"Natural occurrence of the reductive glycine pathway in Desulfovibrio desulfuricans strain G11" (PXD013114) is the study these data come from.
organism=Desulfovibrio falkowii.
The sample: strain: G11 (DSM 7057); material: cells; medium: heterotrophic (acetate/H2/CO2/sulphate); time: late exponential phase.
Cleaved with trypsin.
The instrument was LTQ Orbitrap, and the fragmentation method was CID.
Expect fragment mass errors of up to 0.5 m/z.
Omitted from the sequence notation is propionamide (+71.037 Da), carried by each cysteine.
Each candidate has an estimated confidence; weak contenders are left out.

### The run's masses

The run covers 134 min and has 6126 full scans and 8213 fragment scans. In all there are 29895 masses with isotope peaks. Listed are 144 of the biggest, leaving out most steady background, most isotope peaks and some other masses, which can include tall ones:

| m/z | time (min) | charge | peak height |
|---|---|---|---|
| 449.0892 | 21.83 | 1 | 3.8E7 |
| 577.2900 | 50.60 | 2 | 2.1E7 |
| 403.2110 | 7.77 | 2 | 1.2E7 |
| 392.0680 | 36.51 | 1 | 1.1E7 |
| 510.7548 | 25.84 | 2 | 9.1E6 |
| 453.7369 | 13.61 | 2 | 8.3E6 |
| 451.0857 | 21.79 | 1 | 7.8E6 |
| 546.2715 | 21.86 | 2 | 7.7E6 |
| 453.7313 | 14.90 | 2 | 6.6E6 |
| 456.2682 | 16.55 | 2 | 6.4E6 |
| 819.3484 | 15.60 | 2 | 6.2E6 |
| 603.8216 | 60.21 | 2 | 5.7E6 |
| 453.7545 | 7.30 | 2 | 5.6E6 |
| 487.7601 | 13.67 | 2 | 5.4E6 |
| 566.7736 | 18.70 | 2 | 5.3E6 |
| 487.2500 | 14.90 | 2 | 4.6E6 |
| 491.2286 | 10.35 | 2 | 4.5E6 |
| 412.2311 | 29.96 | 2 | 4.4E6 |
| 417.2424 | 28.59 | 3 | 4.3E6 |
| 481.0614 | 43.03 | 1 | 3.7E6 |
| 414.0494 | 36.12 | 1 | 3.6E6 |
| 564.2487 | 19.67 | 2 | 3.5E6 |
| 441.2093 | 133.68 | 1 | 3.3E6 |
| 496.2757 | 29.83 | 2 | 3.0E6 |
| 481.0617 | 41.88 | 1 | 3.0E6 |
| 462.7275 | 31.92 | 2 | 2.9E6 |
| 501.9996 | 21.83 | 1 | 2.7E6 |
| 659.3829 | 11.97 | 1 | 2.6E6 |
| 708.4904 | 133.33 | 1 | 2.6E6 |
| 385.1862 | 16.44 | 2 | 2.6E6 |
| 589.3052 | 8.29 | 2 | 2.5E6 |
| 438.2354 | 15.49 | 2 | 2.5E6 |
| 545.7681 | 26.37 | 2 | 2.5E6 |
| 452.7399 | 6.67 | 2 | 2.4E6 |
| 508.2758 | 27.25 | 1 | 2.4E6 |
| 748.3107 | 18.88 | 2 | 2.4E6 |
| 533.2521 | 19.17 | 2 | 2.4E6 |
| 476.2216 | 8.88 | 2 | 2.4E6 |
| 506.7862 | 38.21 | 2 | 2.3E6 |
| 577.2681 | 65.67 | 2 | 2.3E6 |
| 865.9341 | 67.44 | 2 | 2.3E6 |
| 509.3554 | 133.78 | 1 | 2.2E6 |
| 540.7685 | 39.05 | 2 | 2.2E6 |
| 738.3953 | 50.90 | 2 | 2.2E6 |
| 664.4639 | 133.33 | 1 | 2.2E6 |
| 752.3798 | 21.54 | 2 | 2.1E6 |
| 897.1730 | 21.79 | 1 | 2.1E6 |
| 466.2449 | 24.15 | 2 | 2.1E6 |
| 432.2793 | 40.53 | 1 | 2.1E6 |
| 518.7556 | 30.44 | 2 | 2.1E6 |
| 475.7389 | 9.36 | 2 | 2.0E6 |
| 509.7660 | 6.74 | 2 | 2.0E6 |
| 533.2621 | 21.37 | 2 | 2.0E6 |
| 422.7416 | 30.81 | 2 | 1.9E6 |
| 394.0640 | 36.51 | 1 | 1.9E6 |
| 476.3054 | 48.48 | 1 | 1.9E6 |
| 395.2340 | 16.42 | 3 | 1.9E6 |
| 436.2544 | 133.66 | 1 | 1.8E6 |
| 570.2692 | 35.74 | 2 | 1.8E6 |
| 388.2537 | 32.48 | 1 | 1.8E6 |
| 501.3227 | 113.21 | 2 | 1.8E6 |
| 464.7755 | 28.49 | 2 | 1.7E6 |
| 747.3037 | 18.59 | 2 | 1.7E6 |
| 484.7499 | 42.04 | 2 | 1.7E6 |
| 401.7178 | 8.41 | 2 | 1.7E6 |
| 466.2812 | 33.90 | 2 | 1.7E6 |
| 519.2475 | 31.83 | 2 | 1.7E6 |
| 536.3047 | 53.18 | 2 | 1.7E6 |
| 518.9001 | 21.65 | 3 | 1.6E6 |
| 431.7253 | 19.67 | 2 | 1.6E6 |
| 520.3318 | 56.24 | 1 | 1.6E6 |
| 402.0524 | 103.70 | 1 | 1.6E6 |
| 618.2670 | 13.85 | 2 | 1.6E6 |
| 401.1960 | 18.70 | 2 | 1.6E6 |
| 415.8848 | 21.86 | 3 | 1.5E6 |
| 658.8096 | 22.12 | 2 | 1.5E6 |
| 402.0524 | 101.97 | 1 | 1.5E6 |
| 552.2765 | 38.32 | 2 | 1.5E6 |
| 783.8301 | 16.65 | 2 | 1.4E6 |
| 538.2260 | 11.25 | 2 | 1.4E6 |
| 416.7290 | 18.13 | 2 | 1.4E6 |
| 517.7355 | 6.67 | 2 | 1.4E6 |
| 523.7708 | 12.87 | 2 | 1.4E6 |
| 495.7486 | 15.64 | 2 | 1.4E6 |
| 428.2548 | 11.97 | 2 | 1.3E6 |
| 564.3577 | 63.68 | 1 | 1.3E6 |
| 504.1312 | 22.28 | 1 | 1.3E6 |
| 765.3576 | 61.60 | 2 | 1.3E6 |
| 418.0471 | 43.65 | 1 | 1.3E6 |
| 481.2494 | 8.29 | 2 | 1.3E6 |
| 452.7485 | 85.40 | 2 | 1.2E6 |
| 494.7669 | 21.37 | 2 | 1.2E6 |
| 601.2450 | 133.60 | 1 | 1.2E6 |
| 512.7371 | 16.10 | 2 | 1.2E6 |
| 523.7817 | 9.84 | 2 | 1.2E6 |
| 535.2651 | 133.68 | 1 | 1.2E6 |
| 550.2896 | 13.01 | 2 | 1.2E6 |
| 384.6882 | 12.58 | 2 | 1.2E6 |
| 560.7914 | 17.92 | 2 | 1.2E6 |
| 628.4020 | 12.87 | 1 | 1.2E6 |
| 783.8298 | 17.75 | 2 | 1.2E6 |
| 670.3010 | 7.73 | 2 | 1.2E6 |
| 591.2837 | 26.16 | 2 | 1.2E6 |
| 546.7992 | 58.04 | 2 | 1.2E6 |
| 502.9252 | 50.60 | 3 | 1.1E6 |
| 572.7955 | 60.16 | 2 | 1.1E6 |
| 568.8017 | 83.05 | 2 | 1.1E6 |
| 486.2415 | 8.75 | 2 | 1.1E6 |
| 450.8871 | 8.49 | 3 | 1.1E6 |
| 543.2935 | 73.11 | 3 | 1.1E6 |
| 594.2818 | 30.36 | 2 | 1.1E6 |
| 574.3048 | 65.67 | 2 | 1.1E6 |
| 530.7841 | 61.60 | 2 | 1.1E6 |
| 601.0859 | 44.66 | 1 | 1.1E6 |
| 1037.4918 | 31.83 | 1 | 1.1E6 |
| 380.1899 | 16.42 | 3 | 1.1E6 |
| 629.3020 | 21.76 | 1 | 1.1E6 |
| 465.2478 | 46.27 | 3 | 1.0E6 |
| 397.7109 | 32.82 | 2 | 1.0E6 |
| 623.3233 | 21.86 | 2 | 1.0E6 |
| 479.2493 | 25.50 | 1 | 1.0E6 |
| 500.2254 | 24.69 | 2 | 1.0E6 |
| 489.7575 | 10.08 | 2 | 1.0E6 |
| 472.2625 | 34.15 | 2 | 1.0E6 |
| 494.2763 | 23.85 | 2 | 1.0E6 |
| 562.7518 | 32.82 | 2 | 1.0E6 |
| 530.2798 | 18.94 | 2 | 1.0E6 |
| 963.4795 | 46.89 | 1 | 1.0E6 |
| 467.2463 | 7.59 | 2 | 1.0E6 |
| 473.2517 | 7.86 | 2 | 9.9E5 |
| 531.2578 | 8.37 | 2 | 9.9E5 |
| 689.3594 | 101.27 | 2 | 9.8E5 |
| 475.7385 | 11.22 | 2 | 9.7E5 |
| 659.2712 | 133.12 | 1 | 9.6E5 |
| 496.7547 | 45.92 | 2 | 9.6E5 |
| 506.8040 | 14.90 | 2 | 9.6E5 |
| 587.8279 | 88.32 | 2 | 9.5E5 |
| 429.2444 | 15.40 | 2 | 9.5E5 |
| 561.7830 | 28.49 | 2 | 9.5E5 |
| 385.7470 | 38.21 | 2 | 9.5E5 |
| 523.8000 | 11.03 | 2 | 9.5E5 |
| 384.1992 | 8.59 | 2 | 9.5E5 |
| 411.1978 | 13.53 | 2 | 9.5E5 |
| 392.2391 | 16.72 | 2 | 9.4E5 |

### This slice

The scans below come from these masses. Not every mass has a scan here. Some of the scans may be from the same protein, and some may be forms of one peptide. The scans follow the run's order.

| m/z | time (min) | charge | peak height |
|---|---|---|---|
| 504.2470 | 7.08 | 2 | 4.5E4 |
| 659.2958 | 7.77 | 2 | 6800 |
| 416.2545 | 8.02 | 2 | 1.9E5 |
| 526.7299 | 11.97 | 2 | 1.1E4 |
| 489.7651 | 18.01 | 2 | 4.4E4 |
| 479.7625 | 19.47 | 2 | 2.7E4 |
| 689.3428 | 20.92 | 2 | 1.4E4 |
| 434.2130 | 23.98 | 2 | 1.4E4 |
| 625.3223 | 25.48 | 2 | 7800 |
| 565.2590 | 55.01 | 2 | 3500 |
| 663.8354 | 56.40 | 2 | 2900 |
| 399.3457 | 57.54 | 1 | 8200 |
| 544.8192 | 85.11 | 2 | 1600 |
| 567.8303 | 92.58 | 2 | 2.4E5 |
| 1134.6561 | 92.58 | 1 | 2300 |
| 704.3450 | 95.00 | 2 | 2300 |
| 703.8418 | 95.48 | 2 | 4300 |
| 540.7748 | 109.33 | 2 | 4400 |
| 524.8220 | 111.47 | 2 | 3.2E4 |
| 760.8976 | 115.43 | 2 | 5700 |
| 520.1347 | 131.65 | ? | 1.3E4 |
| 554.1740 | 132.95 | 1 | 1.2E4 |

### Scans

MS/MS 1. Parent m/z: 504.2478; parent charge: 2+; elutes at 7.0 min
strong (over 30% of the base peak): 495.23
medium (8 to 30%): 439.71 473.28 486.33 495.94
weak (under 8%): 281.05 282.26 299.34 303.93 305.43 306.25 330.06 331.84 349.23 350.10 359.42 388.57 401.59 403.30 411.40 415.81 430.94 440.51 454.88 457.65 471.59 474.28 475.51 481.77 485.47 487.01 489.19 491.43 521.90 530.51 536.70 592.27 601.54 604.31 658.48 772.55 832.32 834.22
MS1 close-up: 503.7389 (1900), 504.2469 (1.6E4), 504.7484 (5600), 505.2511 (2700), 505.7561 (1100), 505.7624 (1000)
Putative peptide: EGYGKGPSGR
Reliability: 99%
Source protein: Large ribosomal subunit protein bL25 (rplY, A0ABQ0E720)
Peak labels:
- 495.23: precursor-H2O^2+
- 473.28: y5
- 439.71: y9^2+
- 658.48: y7
- 411.40: y8^2+
- 474.28: y5 13C
- 601.54: y6

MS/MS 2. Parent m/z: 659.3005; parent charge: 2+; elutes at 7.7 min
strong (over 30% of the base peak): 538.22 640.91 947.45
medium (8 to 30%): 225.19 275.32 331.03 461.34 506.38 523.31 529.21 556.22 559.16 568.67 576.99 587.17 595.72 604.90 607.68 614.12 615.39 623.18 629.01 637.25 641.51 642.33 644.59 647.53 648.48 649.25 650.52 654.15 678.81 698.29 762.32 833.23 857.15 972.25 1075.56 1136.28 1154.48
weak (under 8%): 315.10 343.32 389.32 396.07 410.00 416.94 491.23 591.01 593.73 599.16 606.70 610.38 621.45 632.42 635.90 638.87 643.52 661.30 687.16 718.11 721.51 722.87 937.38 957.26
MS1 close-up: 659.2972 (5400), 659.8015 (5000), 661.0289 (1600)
Putative peptide: LEQNADDADAQK
Reliability: 99%
Source protein: OmpH family outer membrane protein (Defa_01100, A0ABQ0E4J0)
Peak labels:
- 947.45: y9
- 538.22: b5-H2O or y10^2+
- 650.52: precursor-H2O^2+
- 972.25: b9
- 833.23: y8
- 762.32: y7
- 1154.48: b11-NH3
- 461.34: y4
- 647.53: y6
- 654.15: b6-NH3
- 275.32: y2
- 1075.56: y10
- 225.19: b2-H2O
- 556.22: b5
- 343.32: a3

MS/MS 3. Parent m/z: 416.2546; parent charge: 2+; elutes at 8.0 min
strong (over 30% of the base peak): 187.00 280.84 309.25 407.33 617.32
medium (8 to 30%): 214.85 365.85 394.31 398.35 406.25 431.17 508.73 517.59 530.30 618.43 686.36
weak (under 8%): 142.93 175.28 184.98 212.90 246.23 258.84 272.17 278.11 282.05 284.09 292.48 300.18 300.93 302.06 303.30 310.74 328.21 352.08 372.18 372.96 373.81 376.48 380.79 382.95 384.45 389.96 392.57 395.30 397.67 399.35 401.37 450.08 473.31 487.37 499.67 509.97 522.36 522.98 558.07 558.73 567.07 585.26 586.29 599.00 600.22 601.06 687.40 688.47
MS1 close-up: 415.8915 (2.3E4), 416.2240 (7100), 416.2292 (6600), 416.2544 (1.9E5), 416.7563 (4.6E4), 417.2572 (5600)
Putative peptide: TLSVQKR
Reliability: 99%
Source protein: Large ribosomal subunit protein bL25 (rplY, A0ABQ0E720)
Peak labels:
- 617.32: y5
- 407.33: precursor-H2O^2+
- 187.00: a2
- 309.25: y5^2+
- 214.85: b2
- 618.43: y5 13C
- 431.17: y3
- 530.30: y4
- 365.85: y6^2+
- 284.09: b3-H2O
- 303.30: y2
- 401.37: b4
- 302.06: b3

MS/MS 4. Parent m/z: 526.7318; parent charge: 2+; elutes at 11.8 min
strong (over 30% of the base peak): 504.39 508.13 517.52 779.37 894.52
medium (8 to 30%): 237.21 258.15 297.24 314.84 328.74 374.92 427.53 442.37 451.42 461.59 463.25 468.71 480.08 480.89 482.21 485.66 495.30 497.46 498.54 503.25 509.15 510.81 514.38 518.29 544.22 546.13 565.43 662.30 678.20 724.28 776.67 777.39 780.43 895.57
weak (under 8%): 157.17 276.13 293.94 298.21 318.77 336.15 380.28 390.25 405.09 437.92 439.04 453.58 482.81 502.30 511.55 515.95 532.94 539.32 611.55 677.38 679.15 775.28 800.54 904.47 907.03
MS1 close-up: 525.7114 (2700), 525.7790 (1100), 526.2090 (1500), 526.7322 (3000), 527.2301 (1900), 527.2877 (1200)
Putative peptide: TGDTLCDEK
Reliability: 99%
Source protein: Elongation factor G (Defa_04140, A0ABQ0E5G6)
Peak labels:
- 517.52: precursor-H2O^2+
- 894.52: y7
- 779.37: y6
- 678.20: y5
- 777.39: b7
- 565.43: y4
- 662.30: b6
- 895.57: y7 13C
- 780.43: y6 13C
- 258.15: y2-H2O
- 276.13: y2
- 679.15: y5 13C
- 390.25: y6^2+

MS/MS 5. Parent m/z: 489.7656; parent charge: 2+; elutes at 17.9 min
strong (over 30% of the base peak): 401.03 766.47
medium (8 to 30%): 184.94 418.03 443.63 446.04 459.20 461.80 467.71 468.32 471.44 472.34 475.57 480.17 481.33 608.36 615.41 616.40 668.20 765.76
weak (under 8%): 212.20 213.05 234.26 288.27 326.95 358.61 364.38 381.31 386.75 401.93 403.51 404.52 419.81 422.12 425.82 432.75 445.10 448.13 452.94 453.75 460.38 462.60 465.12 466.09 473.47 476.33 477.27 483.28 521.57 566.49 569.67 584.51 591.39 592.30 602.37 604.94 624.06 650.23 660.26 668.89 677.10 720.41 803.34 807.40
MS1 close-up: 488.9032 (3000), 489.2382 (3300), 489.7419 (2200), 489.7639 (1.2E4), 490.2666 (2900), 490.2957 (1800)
Putative peptide: IVAEYQGAK
Reliability: 40%
Source protein: Elongation factor G (Defa_04140, A0ABQ0E5G6), if the peptide is right
Peak labels:
- 766.47: y7
- 213.05: b2

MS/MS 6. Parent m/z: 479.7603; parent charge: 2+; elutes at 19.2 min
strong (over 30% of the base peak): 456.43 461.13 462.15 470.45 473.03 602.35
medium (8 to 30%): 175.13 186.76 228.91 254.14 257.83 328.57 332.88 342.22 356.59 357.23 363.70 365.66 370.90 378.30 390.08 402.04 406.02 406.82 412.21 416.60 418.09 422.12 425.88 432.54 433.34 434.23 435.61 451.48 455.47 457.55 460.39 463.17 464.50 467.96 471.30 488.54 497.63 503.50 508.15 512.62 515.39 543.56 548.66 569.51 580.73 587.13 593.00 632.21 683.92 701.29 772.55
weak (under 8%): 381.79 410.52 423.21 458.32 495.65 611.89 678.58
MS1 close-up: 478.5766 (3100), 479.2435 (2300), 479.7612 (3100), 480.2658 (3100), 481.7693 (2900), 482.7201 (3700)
Putative peptide: GEAVVINEK
Reliability: 90%
Source protein: Flagellar motor switch protein FliN (Defa_23520, A0ABQ0EB03)
Peak labels:
- 602.35: y5
- 470.45: precursor-H2O^2+
- 456.43: b5
- 390.08: y3
- 772.55: y7
- 701.29: y6
- 451.48: y8^2+
- 357.23: b4

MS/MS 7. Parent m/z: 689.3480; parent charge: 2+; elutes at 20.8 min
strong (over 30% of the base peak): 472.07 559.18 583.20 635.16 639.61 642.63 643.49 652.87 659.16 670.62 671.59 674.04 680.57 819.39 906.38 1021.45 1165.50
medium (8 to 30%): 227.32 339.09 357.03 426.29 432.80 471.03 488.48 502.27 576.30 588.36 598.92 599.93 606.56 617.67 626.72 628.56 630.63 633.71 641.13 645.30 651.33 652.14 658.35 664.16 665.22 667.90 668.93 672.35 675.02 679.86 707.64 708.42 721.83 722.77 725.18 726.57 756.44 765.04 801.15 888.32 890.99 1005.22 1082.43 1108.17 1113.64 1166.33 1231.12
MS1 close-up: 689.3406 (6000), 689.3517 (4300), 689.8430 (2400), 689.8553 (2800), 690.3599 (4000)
Putative peptide: VLGSDSQGGSTEIK
Reliability: 99%
Source protein: Elongation factor G (Defa_04140, A0ABQ0E5G6)
Peak labels:
- 1165.50: y12
- 583.20: y12^2+
- 1021.45: y10
- 819.39: y8
- 639.61: y13^2+
- 906.38: y9
- 680.57: precursor-H2O^2+
- 559.18: b6
- 472.07: b5
- 888.32: b10
- 357.03: b4
- 1166.33: y12 13C
- 339.09: b4-H2O

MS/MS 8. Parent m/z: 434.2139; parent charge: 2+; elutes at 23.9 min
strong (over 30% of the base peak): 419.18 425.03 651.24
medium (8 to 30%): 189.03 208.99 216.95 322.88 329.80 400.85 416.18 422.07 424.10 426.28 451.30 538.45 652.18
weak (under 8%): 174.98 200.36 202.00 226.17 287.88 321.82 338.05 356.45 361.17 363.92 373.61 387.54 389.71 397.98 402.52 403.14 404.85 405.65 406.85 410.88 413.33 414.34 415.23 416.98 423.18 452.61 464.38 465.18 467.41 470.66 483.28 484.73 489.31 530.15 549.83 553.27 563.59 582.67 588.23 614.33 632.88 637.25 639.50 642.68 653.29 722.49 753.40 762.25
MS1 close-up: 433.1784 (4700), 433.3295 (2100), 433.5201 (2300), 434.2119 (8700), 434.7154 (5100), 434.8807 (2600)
Putative peptide: SELAEYR
Reliability: 95%
Source protein: Ornithine carbamoyltransferase (argF, A0ABQ0E7W6)
Peak labels:
- 425.03: precursor-H2O^2+
- 651.24: y5
- 216.95: b2
- 329.80: b3
- 652.18: y5 13C
- 189.03: a2
- 530.15: b5
- 174.98: y1
- 762.25: y6-H2O
- 338.05: y2

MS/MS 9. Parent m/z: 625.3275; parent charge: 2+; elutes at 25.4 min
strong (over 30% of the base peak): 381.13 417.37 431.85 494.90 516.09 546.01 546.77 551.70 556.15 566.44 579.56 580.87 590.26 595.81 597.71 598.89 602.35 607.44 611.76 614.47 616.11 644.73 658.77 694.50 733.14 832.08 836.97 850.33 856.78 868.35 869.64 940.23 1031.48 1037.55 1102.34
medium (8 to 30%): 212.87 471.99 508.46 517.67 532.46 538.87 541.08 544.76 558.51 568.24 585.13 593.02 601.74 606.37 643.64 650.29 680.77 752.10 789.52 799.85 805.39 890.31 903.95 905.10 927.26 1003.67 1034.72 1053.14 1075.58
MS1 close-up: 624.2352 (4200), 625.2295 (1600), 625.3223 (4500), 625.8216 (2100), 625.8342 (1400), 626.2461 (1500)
Putative peptide: IVAEYQGAKAAE
Reliability: 95%
Source protein: Elongation factor G (Defa_04140, A0ABQ0E5G6)
Peak labels:
- 616.11: precursor-H2O^2+
- 1037.55: y10
- 836.97: y8
- 1031.48: b10
- 1102.34: b11
- 546.01: y6
- 832.08: b8
- 212.87: b2

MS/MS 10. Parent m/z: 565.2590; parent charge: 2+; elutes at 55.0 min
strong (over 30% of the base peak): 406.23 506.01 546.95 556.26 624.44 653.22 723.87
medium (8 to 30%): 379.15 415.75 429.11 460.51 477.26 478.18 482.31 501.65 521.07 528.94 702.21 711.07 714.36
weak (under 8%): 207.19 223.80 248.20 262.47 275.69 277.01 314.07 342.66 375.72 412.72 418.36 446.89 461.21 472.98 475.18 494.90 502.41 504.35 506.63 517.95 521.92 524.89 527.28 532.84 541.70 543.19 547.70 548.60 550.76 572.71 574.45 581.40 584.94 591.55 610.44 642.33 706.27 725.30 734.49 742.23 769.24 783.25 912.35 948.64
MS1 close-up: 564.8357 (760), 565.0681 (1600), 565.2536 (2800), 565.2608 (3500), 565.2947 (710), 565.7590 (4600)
Putative peptide: GADYVFAGCR
Reliability: 90%
Source protein: Ornithine carbamoyltransferase (argF, A0ABQ0E7W6)
Peak labels:
- 624.44: y5
- 506.01: b5
- 653.22: b6
- 406.23: y3
- 556.26: precursor-H2O^2+
- 477.26: y4
- 501.65: y8^2+
- 379.15: a4

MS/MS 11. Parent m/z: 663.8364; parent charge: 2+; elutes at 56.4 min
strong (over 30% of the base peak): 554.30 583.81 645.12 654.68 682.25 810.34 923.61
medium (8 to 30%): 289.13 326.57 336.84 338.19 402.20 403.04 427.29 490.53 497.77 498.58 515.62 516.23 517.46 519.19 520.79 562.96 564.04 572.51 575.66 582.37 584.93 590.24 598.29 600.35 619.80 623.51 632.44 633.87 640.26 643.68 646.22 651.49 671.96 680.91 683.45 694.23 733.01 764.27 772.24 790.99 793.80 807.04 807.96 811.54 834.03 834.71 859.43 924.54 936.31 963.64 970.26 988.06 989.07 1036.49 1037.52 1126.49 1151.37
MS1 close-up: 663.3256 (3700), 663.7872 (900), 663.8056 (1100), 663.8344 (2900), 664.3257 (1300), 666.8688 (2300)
Putative peptide: ASMLIQQSEYR with an M+1 precursor
Reliability: 99%
Source protein: Ornithine carbamoyltransferase (argF, A0ABQ0E7W6)
Peak labels:
- 810.34: y6
- 682.25: y5
- 654.68: precursor-H2O^2+
- 923.61: y7
- 554.30: y4
- 772.24: b7
- 811.54: y6 13C
- 516.23: b5
- 683.45: y5 13C
- 338.19: y2
- 1036.49: y8
- 859.43: b8
- 924.54: y7 13C
- 1151.37: b10
- 1037.52: y8 13C

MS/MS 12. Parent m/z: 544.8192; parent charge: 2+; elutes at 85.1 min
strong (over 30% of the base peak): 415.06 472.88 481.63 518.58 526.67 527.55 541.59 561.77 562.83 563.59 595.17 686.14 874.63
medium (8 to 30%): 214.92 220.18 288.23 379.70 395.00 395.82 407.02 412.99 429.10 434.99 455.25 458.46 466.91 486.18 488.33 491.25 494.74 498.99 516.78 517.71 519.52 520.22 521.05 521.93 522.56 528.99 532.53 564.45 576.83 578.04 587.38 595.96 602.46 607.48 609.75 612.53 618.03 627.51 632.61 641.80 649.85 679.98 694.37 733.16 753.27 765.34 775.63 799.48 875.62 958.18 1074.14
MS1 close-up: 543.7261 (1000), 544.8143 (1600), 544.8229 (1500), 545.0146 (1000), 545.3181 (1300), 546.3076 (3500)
Putative peptide: TLVTSALLDR
Reliability: 80%
Source protein: Phosphoglucomutase (Alpha-D-glucose-1,6-bisphosphate-dependent) (pgm, A0ABQ0E7V2), if the peptide is right
Peak labels:
- 874.63: y8
- 686.14: b7
- 415.06: b4
- 875.62: y8 13C
- 799.48: b8
- 214.92: b2
- 587.38: y5

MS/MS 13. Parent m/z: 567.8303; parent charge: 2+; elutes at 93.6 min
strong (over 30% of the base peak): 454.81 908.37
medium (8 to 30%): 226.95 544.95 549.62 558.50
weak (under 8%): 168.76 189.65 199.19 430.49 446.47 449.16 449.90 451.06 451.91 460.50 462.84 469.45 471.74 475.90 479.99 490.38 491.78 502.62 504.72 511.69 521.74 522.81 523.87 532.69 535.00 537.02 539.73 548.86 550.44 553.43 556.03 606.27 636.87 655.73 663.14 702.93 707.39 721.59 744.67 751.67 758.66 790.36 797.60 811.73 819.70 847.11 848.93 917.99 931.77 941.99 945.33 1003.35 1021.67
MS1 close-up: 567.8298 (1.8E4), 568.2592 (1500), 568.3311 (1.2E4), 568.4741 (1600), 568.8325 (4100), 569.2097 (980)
Putative peptide: LIPGVFYTPK
Reliability: 95%
Source protein: Large ribosomal subunit protein bL25 (rplY, A0ABQ0E720)
Peak labels:
- 454.81: y8^2+
- 908.37: y8
- 558.50: precursor-H2O^2+
- 226.95: b2
- 790.36: b7

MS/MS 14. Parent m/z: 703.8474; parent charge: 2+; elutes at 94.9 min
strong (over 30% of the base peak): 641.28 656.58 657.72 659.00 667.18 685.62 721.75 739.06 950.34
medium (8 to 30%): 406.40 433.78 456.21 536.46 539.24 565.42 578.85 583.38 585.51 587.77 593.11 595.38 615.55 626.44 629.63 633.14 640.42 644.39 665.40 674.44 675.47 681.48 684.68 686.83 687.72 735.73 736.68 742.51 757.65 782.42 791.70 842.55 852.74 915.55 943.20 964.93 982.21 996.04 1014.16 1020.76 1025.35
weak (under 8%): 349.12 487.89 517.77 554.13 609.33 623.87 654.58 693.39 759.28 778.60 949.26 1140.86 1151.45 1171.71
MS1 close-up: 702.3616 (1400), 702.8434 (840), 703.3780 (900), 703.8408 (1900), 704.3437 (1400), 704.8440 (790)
Putative peptide: no reliable match

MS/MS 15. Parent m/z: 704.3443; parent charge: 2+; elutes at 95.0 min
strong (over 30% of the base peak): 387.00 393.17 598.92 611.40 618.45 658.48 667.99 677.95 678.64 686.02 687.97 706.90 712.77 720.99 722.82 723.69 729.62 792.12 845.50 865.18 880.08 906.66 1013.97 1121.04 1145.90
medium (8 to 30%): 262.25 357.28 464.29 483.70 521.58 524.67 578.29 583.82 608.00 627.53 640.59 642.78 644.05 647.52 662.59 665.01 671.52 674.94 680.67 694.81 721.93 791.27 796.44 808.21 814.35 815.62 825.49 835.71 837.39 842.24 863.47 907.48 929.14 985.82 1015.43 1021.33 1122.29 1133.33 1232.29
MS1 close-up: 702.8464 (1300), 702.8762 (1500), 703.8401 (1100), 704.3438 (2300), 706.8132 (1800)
Putative peptide: ADVTNDIITAMDK with an M+1 precursor
Reliability: 90%
Could also be: ADVTN[Deamidated]DIITAMDK, 10%
Either deamidation, or the instrument picked a heavier isotope.
Source protein: OmpH family outer membrane protein (Defa_01100, A0ABQ0E4J0)
Peak labels for the leading candidate:
- 906.66: y8
- 393.17: y3
- 678.64: y6
- 729.62: b7
- 1145.90: b11
- 464.29: y4
- 907.48: y8 13C
- 825.49: b8-NH3
- 262.25: y2

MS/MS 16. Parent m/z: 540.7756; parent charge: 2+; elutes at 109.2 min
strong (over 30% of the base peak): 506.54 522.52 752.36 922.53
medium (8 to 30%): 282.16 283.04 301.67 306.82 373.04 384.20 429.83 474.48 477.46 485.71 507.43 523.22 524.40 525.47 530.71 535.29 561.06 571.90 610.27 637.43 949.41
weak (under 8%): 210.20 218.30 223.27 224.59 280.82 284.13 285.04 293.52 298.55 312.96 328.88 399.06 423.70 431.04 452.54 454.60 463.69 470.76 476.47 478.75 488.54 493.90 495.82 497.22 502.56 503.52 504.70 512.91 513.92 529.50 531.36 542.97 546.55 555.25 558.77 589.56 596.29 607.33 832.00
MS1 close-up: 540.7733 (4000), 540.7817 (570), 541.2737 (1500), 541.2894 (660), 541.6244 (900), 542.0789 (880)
Putative peptide: SAGIDYWRL
Reliability: 99%
Source protein: Nucleotide sugar dehydrogenase (Defa_02820, A0ABQ0E4Y1)
Peak labels:
- 752.36: y5
- 922.53: y7
- 949.41: b8
- 637.43: y4
- 474.48: y3
- 607.33: b6

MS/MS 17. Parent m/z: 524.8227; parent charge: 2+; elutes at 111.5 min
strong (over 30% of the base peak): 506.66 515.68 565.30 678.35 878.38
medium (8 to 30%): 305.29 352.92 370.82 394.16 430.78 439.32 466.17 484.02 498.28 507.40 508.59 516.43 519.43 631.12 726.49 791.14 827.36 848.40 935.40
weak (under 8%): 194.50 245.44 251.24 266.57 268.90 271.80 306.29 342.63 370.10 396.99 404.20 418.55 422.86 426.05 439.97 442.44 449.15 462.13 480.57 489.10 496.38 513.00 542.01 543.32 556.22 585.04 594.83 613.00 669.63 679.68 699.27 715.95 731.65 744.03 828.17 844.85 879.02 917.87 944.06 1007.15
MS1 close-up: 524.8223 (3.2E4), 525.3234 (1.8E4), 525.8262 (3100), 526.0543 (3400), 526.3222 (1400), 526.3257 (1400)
Putative peptide: LGSLLFLTGK
Reliability: 99%
Source protein: Elongation factor G (Defa_04140, A0ABQ0E5G6)
Peak labels:
- 515.68: precursor-H2O^2+
- 678.35: y6
- 565.30: y5
- 878.38: y8
- 430.78: y8-H2O^2+
- 484.02: b5
- 352.92: b4-H2O
- 631.12: b6
- 370.82: b4
- 827.36: b8-H2O
- 305.29: y3
- 935.40: y9
- 791.14: y7
- 726.49: b7-H2O
- 466.17: b5-H2O
- 828.17: b8-H2O 13C

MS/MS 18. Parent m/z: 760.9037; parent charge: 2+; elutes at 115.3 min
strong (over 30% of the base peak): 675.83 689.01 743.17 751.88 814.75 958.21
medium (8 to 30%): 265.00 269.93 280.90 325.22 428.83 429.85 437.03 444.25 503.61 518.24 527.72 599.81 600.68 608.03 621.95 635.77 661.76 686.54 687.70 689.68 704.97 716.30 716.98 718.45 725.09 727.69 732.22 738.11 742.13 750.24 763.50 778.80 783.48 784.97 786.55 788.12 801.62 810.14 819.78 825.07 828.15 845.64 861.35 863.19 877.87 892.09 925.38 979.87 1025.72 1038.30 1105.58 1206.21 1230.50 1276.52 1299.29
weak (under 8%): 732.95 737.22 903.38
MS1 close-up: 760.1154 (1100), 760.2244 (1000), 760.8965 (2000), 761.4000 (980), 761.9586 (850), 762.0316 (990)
Putative peptide: QGETFLGVADVLSGK
Reliability: 99%
Source protein: Elongation factor G (Defa_04140, A0ABQ0E5G6)
Peak labels:
- 751.88: precursor-H2O^2+
- 689.01: y7
- 958.21: y10
- 675.83: b6
- 788.12: y8
- 1299.29: b13-H2O
- 1206.21: y12
- 1230.50: b12
- 828.15: y9-NH3
- 903.38: b9
- 732.95: b7

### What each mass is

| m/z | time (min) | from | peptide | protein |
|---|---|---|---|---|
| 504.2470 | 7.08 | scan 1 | EGYGKGPSGR | rplY |
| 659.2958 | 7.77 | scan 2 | LEQNADDADAQK | OmpH family outer membrane protein (A0ABQ0E4J0) |
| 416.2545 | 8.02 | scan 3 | TLSVQKR | rplY |
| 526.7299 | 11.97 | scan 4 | TGDTLCDEK | Elongation factor G (A0ABQ0E5G6) |
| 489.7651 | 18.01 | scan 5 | IVAEYQGAK (only a guess) | Elongation factor G (A0ABQ0E5G6), if the peptide is right |
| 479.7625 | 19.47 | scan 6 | GEAVVINEK | Flagellar motor switch protein FliN (A0ABQ0EB03) |
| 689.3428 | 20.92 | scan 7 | VLGSDSQGGSTEIK | Elongation factor G (A0ABQ0E5G6) |
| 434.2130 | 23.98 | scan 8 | SELAEYR | argF |
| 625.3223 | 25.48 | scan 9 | IVAEYQGAKAAE | Elongation factor G (A0ABQ0E5G6) |
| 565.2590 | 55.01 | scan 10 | GADYVFAGCR | argF |
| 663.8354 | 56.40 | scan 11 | ASMLIQQSEYR with an M+1 precursor | argF |
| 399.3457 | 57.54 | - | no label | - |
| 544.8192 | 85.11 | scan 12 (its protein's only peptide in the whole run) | TLVTSALLDR (uncertain) | pgm, if the peptide is right (rests on one peptide) |
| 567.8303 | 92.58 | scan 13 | LIPGVFYTPK | rplY |
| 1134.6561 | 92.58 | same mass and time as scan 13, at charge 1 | LIPGVFYTPK | rplY |
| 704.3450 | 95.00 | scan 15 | ADVTNDIITAMDK with an M+1 precursor | OmpH family outer membrane protein (A0ABQ0E4J0) |
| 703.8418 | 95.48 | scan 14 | no label | - |
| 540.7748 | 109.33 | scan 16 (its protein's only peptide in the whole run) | SAGIDYWRL | Nucleotide sugar dehydrogenase (A0ABQ0E4Y1) (rests on one peptide) |
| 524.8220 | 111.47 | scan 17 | LGSLLFLTGK | Elongation factor G (A0ABQ0E5G6) |
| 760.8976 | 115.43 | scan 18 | QGETFLGVADVLSGK | Elongation factor G (A0ABQ0E5G6) |
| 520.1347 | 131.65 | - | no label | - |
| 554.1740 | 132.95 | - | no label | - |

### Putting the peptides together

- Scans 1, 3 and 13: 3 peptides of Large ribosomal subunit protein bL25 (rplY, A0ABQ0E720). These scans cover residues 6-22 and 28-37 of its 199 residues.
- Scans 2 and 15: 2 peptides of OmpH family outer membrane protein (Defa_01100, A0ABQ0E4J0). These scans cover residues 71-82 and 139-151 of its 201 residues.
- Scans 4, 7, 9, 17 and 18: 5 peptides of Elongation factor G (Defa_04140, A0ABQ0E5G6). These scans cover residues 165-179, 341-350, 375-383, 620-633 and 676-687 of its 687 residues. Scan 5 may belong here too.
- Scans 8, 10 and 11: 3 peptides of Ornithine carbamoyltransferase (argF, A0ABQ0E7W6). These scans cover residues 78-84, 211-220 and 269-279 of its 297 residues.